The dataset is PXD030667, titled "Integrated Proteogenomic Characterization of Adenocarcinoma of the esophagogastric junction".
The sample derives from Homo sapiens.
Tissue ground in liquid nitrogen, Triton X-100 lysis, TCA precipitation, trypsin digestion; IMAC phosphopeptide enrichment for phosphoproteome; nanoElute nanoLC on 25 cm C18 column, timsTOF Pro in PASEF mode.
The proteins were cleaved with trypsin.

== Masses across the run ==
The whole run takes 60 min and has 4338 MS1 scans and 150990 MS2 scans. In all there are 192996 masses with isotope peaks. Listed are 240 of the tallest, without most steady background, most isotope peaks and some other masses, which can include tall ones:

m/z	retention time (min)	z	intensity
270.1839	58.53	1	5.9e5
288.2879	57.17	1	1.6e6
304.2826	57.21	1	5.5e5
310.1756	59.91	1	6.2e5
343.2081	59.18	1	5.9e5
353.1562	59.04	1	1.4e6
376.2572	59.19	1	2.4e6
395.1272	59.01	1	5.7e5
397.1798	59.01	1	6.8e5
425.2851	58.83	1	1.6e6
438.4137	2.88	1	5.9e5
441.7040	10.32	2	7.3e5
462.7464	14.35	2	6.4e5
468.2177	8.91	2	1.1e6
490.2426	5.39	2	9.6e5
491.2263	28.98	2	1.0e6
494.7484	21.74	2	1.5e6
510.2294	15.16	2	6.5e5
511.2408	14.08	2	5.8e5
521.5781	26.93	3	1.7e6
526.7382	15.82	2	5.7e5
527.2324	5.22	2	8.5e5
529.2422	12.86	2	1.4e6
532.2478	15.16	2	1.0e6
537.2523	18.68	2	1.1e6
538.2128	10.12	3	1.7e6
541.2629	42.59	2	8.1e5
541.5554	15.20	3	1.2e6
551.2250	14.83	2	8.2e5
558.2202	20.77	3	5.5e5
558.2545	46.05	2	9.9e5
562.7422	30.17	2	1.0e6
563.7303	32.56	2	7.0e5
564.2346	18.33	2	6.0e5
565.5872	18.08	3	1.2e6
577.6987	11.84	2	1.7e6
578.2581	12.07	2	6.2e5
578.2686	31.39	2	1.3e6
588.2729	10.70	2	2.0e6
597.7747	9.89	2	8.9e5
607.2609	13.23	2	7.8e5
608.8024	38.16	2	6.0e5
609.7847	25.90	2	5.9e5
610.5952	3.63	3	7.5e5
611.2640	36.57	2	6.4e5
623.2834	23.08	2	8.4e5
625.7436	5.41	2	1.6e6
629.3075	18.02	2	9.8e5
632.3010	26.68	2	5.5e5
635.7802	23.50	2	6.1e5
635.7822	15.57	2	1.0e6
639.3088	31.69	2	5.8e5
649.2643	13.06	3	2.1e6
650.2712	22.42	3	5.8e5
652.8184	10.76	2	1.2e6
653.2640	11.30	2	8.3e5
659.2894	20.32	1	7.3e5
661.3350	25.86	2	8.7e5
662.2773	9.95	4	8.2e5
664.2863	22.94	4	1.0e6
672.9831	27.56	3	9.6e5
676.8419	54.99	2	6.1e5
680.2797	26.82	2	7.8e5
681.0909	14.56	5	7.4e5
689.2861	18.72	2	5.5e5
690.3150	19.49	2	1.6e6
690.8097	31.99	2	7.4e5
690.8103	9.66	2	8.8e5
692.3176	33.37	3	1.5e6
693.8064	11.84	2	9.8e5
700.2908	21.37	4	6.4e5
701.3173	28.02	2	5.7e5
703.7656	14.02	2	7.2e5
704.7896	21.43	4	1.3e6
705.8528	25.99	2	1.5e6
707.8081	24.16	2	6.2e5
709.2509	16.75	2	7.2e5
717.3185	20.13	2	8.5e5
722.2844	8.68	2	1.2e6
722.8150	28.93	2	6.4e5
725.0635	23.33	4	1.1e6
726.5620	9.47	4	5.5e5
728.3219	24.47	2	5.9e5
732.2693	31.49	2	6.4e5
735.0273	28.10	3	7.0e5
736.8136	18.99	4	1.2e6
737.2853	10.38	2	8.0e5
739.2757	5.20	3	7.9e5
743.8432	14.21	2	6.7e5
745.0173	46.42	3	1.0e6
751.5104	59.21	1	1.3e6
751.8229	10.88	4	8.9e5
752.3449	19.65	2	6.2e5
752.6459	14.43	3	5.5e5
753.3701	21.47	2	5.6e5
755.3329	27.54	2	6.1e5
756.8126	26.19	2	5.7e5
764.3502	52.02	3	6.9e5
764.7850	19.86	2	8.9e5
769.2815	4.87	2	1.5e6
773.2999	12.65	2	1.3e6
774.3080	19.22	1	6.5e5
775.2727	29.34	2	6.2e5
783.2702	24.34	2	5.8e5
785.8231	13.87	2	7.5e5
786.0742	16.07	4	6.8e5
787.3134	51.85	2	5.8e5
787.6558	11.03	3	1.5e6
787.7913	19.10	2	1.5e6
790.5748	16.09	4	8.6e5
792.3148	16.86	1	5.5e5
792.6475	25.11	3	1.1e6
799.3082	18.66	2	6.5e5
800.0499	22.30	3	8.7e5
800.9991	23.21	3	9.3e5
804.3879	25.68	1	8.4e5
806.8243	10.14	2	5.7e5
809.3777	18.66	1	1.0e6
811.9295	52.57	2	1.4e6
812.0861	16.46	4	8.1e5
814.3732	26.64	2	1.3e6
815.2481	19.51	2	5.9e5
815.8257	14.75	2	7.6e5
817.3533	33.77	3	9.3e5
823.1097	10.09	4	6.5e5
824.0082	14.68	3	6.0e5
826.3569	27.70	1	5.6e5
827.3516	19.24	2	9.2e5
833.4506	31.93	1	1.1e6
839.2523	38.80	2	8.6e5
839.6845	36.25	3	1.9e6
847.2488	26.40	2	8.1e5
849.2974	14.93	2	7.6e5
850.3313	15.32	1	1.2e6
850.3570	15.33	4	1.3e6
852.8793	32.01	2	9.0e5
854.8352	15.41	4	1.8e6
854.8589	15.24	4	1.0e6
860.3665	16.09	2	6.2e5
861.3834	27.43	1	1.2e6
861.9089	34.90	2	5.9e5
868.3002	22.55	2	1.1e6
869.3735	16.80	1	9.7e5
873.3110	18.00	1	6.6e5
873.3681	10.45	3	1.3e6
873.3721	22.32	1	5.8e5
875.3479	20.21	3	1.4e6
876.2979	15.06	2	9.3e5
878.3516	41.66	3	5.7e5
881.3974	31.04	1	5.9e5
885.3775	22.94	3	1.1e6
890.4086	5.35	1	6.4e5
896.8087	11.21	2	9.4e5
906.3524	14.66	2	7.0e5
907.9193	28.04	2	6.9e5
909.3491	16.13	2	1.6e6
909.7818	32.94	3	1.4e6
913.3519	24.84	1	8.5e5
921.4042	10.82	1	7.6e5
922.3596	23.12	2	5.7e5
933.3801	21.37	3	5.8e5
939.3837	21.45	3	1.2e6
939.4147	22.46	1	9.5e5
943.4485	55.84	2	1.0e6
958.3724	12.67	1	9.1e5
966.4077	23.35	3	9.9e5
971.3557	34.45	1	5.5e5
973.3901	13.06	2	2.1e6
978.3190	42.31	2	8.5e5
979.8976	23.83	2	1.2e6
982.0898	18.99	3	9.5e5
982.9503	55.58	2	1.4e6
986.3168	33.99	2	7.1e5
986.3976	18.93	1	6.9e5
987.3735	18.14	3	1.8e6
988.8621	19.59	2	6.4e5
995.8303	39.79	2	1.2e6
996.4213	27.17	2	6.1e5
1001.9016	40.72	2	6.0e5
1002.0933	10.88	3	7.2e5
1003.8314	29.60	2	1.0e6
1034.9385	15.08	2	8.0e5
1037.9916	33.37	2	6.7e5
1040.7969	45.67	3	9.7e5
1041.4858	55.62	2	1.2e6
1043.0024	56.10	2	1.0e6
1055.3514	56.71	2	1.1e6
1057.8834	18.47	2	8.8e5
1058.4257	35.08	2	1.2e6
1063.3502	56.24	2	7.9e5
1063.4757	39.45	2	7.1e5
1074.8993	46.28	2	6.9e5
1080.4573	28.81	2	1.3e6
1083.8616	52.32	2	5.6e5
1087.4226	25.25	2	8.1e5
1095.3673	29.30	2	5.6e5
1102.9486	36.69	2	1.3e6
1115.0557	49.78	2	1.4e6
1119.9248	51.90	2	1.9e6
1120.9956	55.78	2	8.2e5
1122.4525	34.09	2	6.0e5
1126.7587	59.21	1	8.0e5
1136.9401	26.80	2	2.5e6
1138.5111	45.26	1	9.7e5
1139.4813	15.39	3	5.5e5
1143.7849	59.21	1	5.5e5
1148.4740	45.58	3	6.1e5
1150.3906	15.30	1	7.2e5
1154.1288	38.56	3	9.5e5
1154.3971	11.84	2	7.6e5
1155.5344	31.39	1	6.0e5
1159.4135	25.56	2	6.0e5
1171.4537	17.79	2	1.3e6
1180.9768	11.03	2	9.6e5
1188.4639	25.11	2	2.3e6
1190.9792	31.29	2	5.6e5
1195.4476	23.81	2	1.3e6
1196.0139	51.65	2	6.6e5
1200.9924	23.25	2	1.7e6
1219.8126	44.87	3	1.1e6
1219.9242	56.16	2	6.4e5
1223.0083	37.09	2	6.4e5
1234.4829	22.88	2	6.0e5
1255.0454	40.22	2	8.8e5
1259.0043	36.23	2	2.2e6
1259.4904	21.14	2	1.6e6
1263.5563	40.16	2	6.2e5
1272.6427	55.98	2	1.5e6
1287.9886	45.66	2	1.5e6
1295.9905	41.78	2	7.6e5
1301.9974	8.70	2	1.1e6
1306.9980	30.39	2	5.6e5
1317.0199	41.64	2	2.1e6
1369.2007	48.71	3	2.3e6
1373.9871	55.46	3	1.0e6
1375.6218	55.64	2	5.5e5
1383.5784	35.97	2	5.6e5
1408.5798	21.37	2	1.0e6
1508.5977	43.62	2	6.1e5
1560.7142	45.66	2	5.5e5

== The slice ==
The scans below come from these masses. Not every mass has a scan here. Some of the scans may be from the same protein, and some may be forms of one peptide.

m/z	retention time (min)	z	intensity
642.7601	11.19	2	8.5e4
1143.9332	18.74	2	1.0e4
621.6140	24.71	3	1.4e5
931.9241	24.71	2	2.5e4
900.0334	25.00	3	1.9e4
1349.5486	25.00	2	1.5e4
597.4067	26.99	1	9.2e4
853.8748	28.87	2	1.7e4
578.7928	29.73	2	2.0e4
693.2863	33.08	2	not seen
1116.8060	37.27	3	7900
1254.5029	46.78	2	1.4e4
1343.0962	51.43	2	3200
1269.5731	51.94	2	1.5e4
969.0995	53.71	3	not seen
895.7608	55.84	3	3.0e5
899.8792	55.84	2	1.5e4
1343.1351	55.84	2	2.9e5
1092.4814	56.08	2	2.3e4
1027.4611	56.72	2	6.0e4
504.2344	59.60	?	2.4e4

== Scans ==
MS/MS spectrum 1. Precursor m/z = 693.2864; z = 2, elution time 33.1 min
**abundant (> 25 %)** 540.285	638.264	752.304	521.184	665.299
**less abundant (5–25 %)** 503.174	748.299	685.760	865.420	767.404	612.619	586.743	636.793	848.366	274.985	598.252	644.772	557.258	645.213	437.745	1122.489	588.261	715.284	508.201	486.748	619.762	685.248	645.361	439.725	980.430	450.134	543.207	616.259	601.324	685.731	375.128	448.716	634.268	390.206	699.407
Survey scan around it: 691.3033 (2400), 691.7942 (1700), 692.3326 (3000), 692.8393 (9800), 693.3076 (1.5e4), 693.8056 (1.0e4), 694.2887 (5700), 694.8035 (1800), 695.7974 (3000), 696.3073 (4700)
Possible sequences:
- EFDELNPS(ph)AQR | 0.90
From: Sarcoplasmic/endoplasmic reticulum calcium ATPase 2 (ATP2A2, P16615)
Assignments:
638.264	y5
752.304	y6
521.184	b4
634.268	b5
540.285	y5-H3PO4
767.404	y7-H3PO4
848.366	y7-NH3
619.762	y10-H2O^2
503.174	b4-H2O
616.259	b5-H2O

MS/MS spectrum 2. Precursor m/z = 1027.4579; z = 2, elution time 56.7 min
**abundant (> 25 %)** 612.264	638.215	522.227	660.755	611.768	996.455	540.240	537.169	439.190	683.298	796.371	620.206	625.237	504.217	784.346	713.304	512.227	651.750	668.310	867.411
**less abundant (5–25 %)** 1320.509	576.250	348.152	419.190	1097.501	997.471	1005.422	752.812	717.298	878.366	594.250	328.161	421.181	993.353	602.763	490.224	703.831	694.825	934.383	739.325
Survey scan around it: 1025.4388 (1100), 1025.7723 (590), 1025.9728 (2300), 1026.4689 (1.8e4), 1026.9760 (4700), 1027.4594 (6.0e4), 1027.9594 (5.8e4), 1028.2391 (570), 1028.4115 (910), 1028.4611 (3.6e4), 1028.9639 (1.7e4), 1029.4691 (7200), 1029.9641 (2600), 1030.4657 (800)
Possible sequences:
- SS(ph)PGQTPEEGAQALAEFAAL | 0.35
- S(ph)SPGQTPEEGAQALAEFAAL | 0.25
- something else | 0.40
Localization is not certain.
From: Tubulin--tyrosine ligase-like protein 12 (TTLL12, Q14166), if the peptide is right
Assignments for the leading candidate:
537.169	b5
638.215	b6
993.353	b9
1320.509	b13
439.190	b5-H3PO4
540.240	b6-H3PO4
620.206	b6-H2O
328.161	internal-GAQA
419.190	internal-AEFA
612.264	internal-PEEGAQ

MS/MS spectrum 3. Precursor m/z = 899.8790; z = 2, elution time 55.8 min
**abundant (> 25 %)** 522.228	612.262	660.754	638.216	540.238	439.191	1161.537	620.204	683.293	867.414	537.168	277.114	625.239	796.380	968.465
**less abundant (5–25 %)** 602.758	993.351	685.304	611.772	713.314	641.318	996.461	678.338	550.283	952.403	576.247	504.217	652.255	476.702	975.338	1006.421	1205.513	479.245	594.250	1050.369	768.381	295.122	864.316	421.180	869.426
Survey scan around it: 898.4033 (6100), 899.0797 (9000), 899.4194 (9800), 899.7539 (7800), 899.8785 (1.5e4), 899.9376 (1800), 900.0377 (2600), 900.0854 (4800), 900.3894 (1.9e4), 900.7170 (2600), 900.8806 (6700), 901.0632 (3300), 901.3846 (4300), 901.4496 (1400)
Possible sequences:
- SS(ph)PGQTPEEGAQALAEF | 0.80
- S(ph)SPGQTPEEGAQALAEF | 0.20
Localization is not certain.
From: Tubulin--tyrosine ligase-like protein 12 (TTLL12, Q14166)
Assignments for the leading candidate:
295.122	y2
479.245	y4
550.283	y5
678.338	y6
1161.537	y11
537.168	b5
638.216	b6
864.316	b8
993.351	b9
1050.369	b10
277.114	y2-H2O
439.191	b5-H3PO4
540.238	b6-H3PO4
620.204	b6-H2O
975.338	b9-H2O
952.403	b10-H3PO4
612.262	internal-PEEGAQ

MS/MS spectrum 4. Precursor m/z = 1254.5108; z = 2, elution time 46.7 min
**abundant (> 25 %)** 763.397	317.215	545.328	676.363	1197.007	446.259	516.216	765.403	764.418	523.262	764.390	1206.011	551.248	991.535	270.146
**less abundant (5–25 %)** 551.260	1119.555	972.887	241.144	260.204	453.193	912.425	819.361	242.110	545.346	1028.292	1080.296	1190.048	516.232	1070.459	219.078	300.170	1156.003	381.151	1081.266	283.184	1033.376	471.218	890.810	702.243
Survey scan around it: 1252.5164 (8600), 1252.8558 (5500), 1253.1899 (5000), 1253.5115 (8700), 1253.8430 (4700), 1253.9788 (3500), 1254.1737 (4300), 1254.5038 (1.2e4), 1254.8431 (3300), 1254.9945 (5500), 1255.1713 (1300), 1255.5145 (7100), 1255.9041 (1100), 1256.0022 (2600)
Possible sequences:
- SSLSNC(cam)NSDS(ph)EQENISMVEGLK | 0.25
- SSLSNC(cam)NS(ph)DSEQENISMVEGLK | 0.20
- S(ph)SLSNC(cam)NSDSEQENISMVEGLK | 0.15
- SSLS(ph)NC(cam)NSDSEQENISMVEGLK | 0.15
- something else | 0.25
Localization is not certain.
From: SHC SH2 domain-binding protein 1 (SHCBP1, Q8NEM2), if the peptide is right
Assignments for the leading candidate:
317.215	y3
446.259	y4
545.328	y5
676.363	y6
763.397	y7
1119.555	y10
270.146	b3-H2O
471.218	b5-H2O

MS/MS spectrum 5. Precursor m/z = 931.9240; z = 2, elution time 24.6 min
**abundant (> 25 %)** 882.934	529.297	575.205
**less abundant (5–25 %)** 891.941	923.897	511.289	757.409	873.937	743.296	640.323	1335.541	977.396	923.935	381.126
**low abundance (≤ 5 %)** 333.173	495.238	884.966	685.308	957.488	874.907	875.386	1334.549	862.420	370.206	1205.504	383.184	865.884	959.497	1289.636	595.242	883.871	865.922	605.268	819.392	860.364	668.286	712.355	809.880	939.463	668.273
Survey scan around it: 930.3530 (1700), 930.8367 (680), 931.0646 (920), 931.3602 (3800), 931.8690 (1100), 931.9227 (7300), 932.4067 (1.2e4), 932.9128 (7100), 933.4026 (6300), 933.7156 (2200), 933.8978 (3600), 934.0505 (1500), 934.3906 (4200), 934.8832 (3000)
Possible sequences:
- RGS(ph)GHPAYAEVEPVGEK | 0.99
From: Plexin domain-containing protein 2 (PLXDC2, Q6UX71)
Assignments:
333.173	y3
529.297	y5
757.409	y7
957.488	y9
381.126	b3
575.205	b5
743.296	b7
977.396	b9
1205.504	b11
1334.549	b12
511.289	y5-H2O
640.323	y6-H2O
809.880	b16-H3PO4^2
882.934	p-H3PO4^2

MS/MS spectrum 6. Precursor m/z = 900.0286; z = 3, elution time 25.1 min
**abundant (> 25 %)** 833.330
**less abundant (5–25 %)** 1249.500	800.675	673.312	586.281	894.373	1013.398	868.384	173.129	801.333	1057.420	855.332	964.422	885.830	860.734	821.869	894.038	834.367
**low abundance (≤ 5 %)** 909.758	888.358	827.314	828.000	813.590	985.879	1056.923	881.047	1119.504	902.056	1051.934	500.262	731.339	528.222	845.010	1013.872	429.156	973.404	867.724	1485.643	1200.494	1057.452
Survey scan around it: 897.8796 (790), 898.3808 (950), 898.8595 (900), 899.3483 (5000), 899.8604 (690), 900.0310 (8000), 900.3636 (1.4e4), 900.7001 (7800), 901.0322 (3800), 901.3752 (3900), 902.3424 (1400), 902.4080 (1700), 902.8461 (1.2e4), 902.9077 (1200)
Possible sequences:
- SIPNSSSGPYGSQDSVHSS(ph)PEDGGGGR | 0.25
- SIPNSSSGPYGSQDS(ph)VHSSPEDGGGGR | 0.15
- SIPNSSSGPYGSQDSVHS(ph)SPEDGGGGR | 0.10
- SIPNSSSGPYGS(ph)QDSVHSSPEDGGGGR | 0.05
- something else | 0.45
Localization is not certain.
From: E3 ubiquitin-protein ligase ZNRF2 (ZNRF2, Q8NHG8), if the peptide is right
Assignments for the leading candidate:
1013.398	y20^2
1056.923	y21^2
1249.500	y25^2
833.330	y25^3
586.281	b6
673.312	b7
964.422	y20-H3PO4^2
1200.494	y25-H3PO4^2
173.129	a2
894.038	p-H2O^3
894.373	p-NH3^3
1057.420	y21^2 isotope

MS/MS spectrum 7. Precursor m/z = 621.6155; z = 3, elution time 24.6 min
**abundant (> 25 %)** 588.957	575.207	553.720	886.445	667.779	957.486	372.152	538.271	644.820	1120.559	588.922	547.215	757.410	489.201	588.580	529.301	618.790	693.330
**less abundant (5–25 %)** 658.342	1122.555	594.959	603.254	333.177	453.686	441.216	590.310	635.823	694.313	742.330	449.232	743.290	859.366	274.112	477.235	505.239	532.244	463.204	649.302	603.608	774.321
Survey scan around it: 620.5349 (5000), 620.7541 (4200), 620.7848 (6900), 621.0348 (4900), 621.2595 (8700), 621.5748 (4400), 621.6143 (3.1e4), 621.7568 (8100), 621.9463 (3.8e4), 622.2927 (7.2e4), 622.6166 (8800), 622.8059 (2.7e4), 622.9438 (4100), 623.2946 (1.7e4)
The same neutral mass as scan 5, at another charge and at about the same time. The peaks in common include that scan's b5, b7, y3, y5, y7 and y9.
Possible sequences:
- RGS(ph)GHPAYAEVEPVGEK | 0.99
From: Plexin domain-containing protein 2 (PLXDC2, Q6UX71)
Assignments:
333.177	y3
529.301	y5
658.342	y6
757.410	y7
886.445	y8
957.486	y9
1120.559	y10
644.820	y12^2
575.207	b5
743.290	b7
372.152	b7^2
453.686	b8^2
489.201	b9^2
553.720	b10^2
603.254	b11^2
667.779	b12^2
635.823	y12-H2O^2
477.235	b5-H3PO4
618.790	b12-H3PO4^2
547.215	a5
588.957	p-H3PO4^3

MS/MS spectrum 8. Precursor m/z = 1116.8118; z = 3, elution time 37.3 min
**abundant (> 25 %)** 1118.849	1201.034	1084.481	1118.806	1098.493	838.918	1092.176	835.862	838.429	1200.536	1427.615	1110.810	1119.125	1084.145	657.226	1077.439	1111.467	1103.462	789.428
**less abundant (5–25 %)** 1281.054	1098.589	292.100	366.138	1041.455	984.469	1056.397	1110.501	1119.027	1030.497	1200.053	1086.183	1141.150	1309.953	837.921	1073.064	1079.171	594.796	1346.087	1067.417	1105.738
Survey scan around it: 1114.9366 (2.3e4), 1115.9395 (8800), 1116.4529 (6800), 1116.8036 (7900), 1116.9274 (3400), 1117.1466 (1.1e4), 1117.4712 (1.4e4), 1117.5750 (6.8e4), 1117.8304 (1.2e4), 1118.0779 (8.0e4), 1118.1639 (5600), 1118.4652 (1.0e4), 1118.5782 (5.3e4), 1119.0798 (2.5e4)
Possible sequences: unassigned

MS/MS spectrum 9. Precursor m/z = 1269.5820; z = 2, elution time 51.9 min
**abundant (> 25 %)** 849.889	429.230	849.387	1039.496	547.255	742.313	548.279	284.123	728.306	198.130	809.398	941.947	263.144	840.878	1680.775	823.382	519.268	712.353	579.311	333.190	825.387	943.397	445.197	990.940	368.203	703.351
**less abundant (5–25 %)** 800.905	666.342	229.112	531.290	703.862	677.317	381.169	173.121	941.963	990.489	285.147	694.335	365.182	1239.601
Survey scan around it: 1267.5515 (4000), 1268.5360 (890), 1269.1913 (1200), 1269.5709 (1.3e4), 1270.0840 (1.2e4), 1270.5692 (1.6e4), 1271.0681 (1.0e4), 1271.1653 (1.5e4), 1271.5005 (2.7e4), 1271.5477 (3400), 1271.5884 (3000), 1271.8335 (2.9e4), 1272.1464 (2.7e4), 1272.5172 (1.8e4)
Possible sequences:
- SILDEPGEPPS(ph)PSLTTTSTSQWK | 0.80
- SILDEPGEPPSPS(ph)LTTTSTSQWK | 0.10
- something else | 0.10
Localization is not certain.
From: TRIO and F-actin-binding protein (TRIOBP, Q9H2D6)
Assignments for the leading candidate:
333.190	y2
548.279	y4
1039.496	y9
1239.601	y11
849.387	y15^2
990.940	y18^2
429.230	b4
712.353	b7
703.351	y13-H3PO4^2
840.878	y15-NH3^2
941.963	y18-H3PO4^2
694.335	b7-H2O
823.382	b8-H2O
284.123	internal-EPG
849.889	y15^2 isotope

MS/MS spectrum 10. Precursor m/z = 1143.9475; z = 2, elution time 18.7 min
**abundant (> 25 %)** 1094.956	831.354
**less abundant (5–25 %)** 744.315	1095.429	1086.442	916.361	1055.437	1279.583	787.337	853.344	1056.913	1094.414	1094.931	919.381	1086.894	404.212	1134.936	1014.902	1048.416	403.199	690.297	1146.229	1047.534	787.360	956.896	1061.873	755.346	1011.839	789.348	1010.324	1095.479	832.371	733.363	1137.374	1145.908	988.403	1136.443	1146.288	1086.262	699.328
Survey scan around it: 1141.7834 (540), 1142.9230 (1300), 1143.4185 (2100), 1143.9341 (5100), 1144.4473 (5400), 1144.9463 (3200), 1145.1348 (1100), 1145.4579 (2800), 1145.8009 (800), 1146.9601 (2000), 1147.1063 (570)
Possible sequences:
- SSSGPYGSQDS(ph)VHSSPEDGGGGR | 0.25
- SSSGPYGS(ph)QDSVHSSPEDGGGGR | 0.10
- S(ph)SSGPYGSQDSVHSSPEDGGGGR | 0.10
- SSS(ph)GPYGSQDSVHSSPEDGGGGR | 0.05
- something else | 0.50
Localization is not certain.
From: E3 ubiquitin-protein ligase ZNRF2 (ZNRF2, Q8NHG8), if the peptide is right
Assignments for the leading candidate:
403.199	y5
744.315	y8
831.354	y9
1055.437	y11
1056.913	y21^2
1048.416	y21-NH3^2
1094.956	p-H3PO4^2
1134.936	p-H2O^2

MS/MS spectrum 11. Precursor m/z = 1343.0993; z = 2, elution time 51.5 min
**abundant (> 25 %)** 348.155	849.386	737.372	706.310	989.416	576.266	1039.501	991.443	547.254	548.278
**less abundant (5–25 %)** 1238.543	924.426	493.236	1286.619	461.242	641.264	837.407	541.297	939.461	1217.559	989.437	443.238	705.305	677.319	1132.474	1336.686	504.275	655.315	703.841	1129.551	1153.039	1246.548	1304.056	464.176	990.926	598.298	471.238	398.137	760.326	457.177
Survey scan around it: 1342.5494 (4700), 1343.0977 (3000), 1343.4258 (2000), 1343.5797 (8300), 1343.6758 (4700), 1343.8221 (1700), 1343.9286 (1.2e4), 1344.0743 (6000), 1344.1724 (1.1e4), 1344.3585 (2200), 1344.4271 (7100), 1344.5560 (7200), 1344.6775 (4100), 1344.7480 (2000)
Possible sequences:
- M(ox)SILDEPGEPPS(ph)PSLTTTSTSQWK | 0.85
- M(ox)SILDEPGEPPSPS(ph)LTTTSTSQWK | 0.05
Localization is not certain.
From: TRIO and F-actin-binding protein (TRIOBP, Q9H2D6)
Assignments for the leading candidate:
548.278	y4
837.407	y7
1039.501	y9
1336.686	y12
849.386	y15^2
348.155	b3
461.242	b4
576.266	b5
705.305	b6
1217.559	y22-NH3^2
443.238	b4-H2O
924.426	b9-CH4SO
471.238	internal-ILDE

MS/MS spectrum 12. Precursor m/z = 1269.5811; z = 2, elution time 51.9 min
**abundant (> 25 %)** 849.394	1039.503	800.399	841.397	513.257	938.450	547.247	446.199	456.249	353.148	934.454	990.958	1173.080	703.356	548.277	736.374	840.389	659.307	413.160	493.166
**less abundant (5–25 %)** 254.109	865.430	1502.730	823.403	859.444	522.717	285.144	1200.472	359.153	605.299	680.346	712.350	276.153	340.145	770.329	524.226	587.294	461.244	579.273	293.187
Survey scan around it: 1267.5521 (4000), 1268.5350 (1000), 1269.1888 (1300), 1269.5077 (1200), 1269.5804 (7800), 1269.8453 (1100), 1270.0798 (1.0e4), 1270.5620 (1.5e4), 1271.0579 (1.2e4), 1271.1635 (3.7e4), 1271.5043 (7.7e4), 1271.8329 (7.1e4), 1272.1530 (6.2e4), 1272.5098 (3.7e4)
Against scan 11, this peptide measures about 147.04 Da lighter. Shared peaks include scan 11's y4, y9 and y15^2.
Possible sequences:
- SILDEPGEPPS(ph)PSLTTTSTSQWK | 0.65
- SILDEPGEPPSPS(ph)LTTTSTSQWK | 0.20
Localization is not certain.
From: TRIO and F-actin-binding protein (TRIOBP, Q9H2D6)
Assignments for the leading candidate:
461.244	y3
548.277	y4
736.374	y6
1039.503	y9
849.394	y15^2
990.958	y18^2
712.350	b7
841.397	b8
938.450	b9
703.356	y13-H3PO4^2
800.399	y15-H3PO4^2
840.389	y15-H2O^2
1502.730	b15-H3PO4

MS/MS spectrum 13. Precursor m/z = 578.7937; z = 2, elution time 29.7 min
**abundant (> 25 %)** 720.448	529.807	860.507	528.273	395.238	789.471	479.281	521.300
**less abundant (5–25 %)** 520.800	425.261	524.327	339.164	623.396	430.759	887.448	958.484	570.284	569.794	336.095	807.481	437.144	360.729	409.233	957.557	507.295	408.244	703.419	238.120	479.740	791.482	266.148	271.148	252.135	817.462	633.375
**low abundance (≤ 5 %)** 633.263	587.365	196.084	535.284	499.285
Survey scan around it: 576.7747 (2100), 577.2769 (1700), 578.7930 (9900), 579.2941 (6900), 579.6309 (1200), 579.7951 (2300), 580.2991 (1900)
Possible sequences:
- TPAS(ph)PVVHIR | 0.99
From: Heterogeneous nuclear ribonucleoprotein L (HNRNPL, P14866)
Assignments:
425.261	y3
524.327	y4
623.396	y5
720.448	y6
360.729	y6^2
887.448	y7
958.484	y8
479.740	y8^2
528.273	y9^2
437.144	b4
633.263	b6
703.419	y6-NH3
789.471	y7-H3PO4
395.238	y7-H3PO4^2
860.507	y8-H3PO4
430.759	y8-H3PO4^2
957.557	y9-H3PO4
479.281	y9-H3PO4^2
252.135	b3-H2O
339.164	b4-H3PO4
535.284	b6-H3PO4
529.807	p-H3PO4^2
569.794	p-H2O^2
570.284	p-NH3^2
336.095	internal-PAS(ph)

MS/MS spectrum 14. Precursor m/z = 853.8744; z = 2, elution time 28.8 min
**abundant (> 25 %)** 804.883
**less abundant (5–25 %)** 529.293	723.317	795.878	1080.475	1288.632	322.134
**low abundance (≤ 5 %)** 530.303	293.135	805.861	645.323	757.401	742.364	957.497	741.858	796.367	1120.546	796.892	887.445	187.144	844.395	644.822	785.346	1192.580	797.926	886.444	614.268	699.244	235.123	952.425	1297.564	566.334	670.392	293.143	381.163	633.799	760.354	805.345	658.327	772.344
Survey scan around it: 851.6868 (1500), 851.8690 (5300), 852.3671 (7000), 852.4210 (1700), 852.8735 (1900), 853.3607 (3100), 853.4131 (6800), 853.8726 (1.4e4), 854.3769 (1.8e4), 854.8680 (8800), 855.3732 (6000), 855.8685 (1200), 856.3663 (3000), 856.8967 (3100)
Against scan 7, the neutral mass is about 156.09 Da lighter. Shared peaks include that scan's y5, y6, y7, y8, y10 and y12^2.
Possible sequences:
- GS(ph)GHPAYAEVEPVGEK | 0.90
From: Plexin domain-containing protein 2 (PLXDC2, Q6UX71)
Assignments:
529.293	y5
658.327	y6
757.401	y7
886.444	y8
1120.546	y10
1288.632	y12
644.822	y12^2
741.858	y14^2
723.317	b8-H3PO4
1080.475	b11-H3PO4
804.883	p-H3PO4^2
645.323	y12^2 isotope
742.364	y14^2 isotope

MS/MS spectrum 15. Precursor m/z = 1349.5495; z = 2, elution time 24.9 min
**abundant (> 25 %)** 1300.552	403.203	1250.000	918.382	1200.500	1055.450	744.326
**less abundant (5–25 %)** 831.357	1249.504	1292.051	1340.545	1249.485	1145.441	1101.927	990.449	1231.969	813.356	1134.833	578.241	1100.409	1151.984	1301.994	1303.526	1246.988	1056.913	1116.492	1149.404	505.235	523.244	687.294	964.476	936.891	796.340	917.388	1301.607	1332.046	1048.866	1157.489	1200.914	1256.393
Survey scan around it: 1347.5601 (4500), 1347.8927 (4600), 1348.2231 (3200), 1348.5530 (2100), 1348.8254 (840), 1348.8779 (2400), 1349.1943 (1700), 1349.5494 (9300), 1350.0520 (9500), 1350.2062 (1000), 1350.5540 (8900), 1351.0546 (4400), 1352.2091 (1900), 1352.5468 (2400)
Possible sequences:
- SIPNSSSGPYGSQDS(ph)VHSSPEDGGGGR | 0.70
- SIPNSSSGPYGS(ph)QDSVHSSPEDGGGGR | 0.20
Localization is not certain.
From: E3 ubiquitin-protein ligase ZNRF2 (ZNRF2, Q8NHG8)
Assignments for the leading candidate:
403.203	y5
744.326	y8
831.357	y9
918.382	y10
1055.450	y11
1056.913	y21^2
1249.504	y25^2
990.449	b10
813.356	y9-H2O
1151.984	y24-H3PO4^2
1200.500	y25-H3PO4^2
1116.492	b12-H2O
1300.552	p-H3PO4^2
1340.545	p-H2O^2
1250.000	y25^2 isotope

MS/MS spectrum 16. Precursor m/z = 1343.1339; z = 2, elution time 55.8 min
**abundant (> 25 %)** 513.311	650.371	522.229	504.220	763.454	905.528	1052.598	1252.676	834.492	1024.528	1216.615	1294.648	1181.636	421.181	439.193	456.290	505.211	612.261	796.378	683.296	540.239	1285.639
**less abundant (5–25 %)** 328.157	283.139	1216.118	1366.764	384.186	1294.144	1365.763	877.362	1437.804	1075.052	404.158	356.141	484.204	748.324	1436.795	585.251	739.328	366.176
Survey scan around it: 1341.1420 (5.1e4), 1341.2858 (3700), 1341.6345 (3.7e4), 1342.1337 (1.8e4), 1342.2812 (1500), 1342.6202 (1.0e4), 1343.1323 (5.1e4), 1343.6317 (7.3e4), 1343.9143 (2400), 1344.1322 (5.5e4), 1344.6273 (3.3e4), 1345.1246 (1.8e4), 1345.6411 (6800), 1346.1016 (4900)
Possible sequences:
- SS(ph)PGQTPEEGAQALAEFAALHGPALR | 0.85
- S(ph)SPGQTPEEGAQALAEFAALHGPALR | 0.15
Localization is not certain.
From: Tubulin--tyrosine ligase-like protein 12 (TTLL12, Q14166)
Assignments for the leading candidate:
456.290	y4
513.311	y5
650.371	y6
763.454	y7
834.492	y8
905.528	y9
1052.598	y10
1181.636	y11
1252.676	y12
1365.763	y13
1436.795	y14
1024.528	y20^2
1075.052	y21^2
1216.118	y24^2
439.193	b5-H3PO4
540.239	b6-H3PO4
1294.144	p-H3PO4^2
283.139	internal-PGQ
328.157	internal-GAQA
356.141	internal-PEE
384.186	internal-PGQT
484.204	internal-PEEGA
612.261	internal-PEEGAQ
1216.615	y24^2 isotope
1294.648	p-H3PO4^2 isotope
1366.764	y13 isotope
1437.804	y14 isotope

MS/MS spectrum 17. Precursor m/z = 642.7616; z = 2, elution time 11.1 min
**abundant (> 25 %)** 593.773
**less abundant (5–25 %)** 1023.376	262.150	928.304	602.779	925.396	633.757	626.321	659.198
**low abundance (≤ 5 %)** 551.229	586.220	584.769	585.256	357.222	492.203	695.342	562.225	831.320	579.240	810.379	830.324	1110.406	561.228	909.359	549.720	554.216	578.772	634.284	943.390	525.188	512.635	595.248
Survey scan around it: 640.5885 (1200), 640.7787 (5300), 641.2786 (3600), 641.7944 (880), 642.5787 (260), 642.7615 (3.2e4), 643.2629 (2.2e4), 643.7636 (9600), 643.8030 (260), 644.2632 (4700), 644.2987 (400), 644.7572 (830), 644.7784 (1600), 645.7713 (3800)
Possible sequences:
- ISRPGDS(ph)DDSR | 0.99
From: Heterogeneous nuclear ribonucleoprotein L (HNRNPL, P14866)
Assignments:
262.150	y2
492.203	y4
659.198	y5
928.304	y8
586.220	y10^2
357.222	b3
626.321	b6
1023.376	b9
1110.406	b10
561.228	y5-H3PO4
830.324	y8-H3PO4
695.342	b7-H3PO4
810.379	b8-H3PO4
925.396	b9-H3PO4
593.773	p-H3PO4^2
633.757	p-H2O^2

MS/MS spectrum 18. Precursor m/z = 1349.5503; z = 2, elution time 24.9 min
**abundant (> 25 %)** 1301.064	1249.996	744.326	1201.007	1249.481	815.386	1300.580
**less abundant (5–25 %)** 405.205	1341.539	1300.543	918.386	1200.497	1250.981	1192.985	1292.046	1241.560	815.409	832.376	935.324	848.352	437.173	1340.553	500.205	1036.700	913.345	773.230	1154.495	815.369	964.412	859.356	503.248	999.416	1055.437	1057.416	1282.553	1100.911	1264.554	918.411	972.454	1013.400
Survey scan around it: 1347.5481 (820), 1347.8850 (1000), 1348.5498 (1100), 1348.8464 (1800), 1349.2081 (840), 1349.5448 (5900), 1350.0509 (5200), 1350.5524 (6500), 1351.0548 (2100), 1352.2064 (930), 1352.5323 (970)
Possible sequences:
- SIPNSSSGPYGS(ph)QDSVHSSPEDGGGGR | 0.50
- SIPNSSSGPYGSQDS(ph)VHSSPEDGGGGR | 0.10
- something else | 0.40
Localization is not certain.
From: E3 ubiquitin-protein ligase ZNRF2 (ZNRF2, Q8NHG8), if the peptide is right
Assignments for the leading candidate:
744.326	y8
918.386	y10
1055.437	y11
1241.560	y13
1013.400	y20^2
1249.481	y25^2
964.412	y20-H3PO4^2
1200.497	y25-H3PO4^2
972.454	b10-H2O
1300.580	p-H3PO4^2
1340.553	p-H2O^2
1201.007	y25-H3PO4^2 isotope

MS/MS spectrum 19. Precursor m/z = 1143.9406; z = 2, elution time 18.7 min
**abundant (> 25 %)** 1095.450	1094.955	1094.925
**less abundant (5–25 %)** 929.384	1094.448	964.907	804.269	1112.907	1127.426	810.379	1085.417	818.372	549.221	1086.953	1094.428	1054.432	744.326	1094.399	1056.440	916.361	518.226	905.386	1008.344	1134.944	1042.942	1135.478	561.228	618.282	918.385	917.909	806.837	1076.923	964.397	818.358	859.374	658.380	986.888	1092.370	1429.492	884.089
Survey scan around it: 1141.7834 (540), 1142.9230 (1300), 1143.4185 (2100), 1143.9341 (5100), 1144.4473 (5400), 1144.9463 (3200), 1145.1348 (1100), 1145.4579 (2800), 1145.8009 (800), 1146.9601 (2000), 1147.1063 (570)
Possible sequences:
- SSSGPYGSQDS(ph)VHSSPEDGGGGR | 0.25
- S(ph)SSGPYGSQDSVHSSPEDGGGGR | 0.15
- SSSGPYGSQDSVHS(ph)SPEDGGGGR | 0.05
- SSSGPYGSQDSVHSS(ph)PEDGGGGR | 0.05
- something else | 0.50
Localization is not certain.
From: E3 ubiquitin-protein ligase ZNRF2 (ZNRF2, Q8NHG8), if the peptide is right
Assignments for the leading candidate:
518.226	y6
744.326	y8
918.385	y10
964.397	y20-H3PO4^2
561.228	b6-H2O
1094.955	p-H3PO4^2
1134.944	p-H2O^2
964.907	y20-H3PO4^2 isotope
1095.450	p-H3PO4^2 isotope

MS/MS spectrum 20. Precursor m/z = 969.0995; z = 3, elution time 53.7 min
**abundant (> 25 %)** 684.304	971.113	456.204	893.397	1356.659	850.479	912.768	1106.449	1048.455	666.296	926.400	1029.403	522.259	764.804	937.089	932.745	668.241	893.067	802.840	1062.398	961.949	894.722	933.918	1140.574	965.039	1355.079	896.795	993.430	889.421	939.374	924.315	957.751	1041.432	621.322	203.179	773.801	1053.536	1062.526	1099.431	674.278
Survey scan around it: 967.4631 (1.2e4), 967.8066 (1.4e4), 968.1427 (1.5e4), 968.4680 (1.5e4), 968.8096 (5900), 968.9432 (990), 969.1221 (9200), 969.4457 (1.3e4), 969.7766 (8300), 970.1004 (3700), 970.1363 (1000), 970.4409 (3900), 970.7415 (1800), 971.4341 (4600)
Possible sequences:
- VEGDTC(cam)SLNEFTITGS(ph)TYAPIGEVHK | 0.10
- VEGDTC(cam)SLNEFTITGSTY(ph)APIGEVHK | 0.10
- VEGDTC(cam)SLNEFTIT(ph)GSTYAPIGEVHK | 0.05
- something else | 0.75
Localization is not certain.
From: Sarcoplasmic/endoplasmic reticulum calcium ATPase 2 (ATP2A2, P16615), if the peptide is right
Assignments for the leading candidate:
850.479	y8
893.067	y24^3
893.397	y24^3 isotope

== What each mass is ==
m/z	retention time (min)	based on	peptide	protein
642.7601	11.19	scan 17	ISRPGDS(ph)DDSR	HNRNPL
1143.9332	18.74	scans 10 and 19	SSSGPYGSQDS(ph)VHSSPEDGGGGR (only a guess)	ZNRF2, if the peptide is right
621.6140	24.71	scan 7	RGS(ph)GHPAYAEVEPVGEK	PLXDC2
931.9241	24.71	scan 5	RGS(ph)GHPAYAEVEPVGEK	PLXDC2
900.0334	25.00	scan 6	SIPNSSSGPYGSQDSVHSS(ph)PEDGGGGR (only a guess)	ZNRF2, if the peptide is right
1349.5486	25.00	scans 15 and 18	SIPNSSSGPYGSQDS(ph)VHSSPEDGGGGR (site uncertain)	ZNRF2
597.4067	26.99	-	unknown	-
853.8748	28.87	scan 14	GS(ph)GHPAYAEVEPVGEK	PLXDC2
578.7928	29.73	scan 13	TPAS(ph)PVVHIR	HNRNPL
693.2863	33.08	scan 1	EFDELNPS(ph)AQR	ATP2A2
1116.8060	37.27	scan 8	unknown	-
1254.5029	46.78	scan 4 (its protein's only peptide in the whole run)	SSLSNC(cam)NSDS(ph)EQENISMVEGLK (only a guess)	SHCBP1, if the peptide is right (rests on one peptide)
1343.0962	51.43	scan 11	M(ox)SILDEPGEPPS(ph)PSLTTTSTSQWK (site uncertain)	TRIOBP
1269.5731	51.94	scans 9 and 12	SILDEPGEPPS(ph)PSLTTTSTSQWK (site uncertain)	TRIOBP
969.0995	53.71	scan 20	VEGDTC(cam)SLNEFTITGS(ph)TYAPIGEVHK (only a guess)	ATP2A2, if the peptide is right
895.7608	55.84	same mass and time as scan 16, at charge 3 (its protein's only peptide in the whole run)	SS(ph)PGQTPEEGAQALAEFAALHGPALR (site uncertain)	TTLL12 (rests on one peptide)
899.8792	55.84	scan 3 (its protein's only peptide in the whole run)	SS(ph)PGQTPEEGAQALAEF (site uncertain)	TTLL12 (rests on one peptide)
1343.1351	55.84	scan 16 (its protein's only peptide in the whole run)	SS(ph)PGQTPEEGAQALAEFAALHGPALR (site uncertain)	TTLL12 (rests on one peptide)
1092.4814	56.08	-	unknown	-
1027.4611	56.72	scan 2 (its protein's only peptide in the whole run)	SS(ph)PGQTPEEGAQALAEFAAL (only a guess)	TTLL12, if the peptide is right (rests on one peptide)
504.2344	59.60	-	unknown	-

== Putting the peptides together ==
- Scans 3 and 16: 2 peptides of Tubulin--tyrosine ligase-like protein 12 (TTLL12, Q14166). These scans cover residues 15-40 of its 644 residues. Scan 2 may belong here too.
- Scans 5, 7 and 14: 2 peptides of Plexin domain-containing protein 2 (PLXDC2, Q6UX71). These scans cover residues 504-520 of its 529 residues.
- Scans 9, 11 and 12: 2 peptides of TRIO and F-actin-binding protein (TRIOBP, Q9H2D6). These scans cover residues 1785-1808 of its 2365 residues.
- Scans 13 and 17: 2 peptides of Heterogeneous nuclear ribonucleoprotein L (HNRNPL, P14866). These scans cover residues 98-107 and 179-189 of its 589 residues.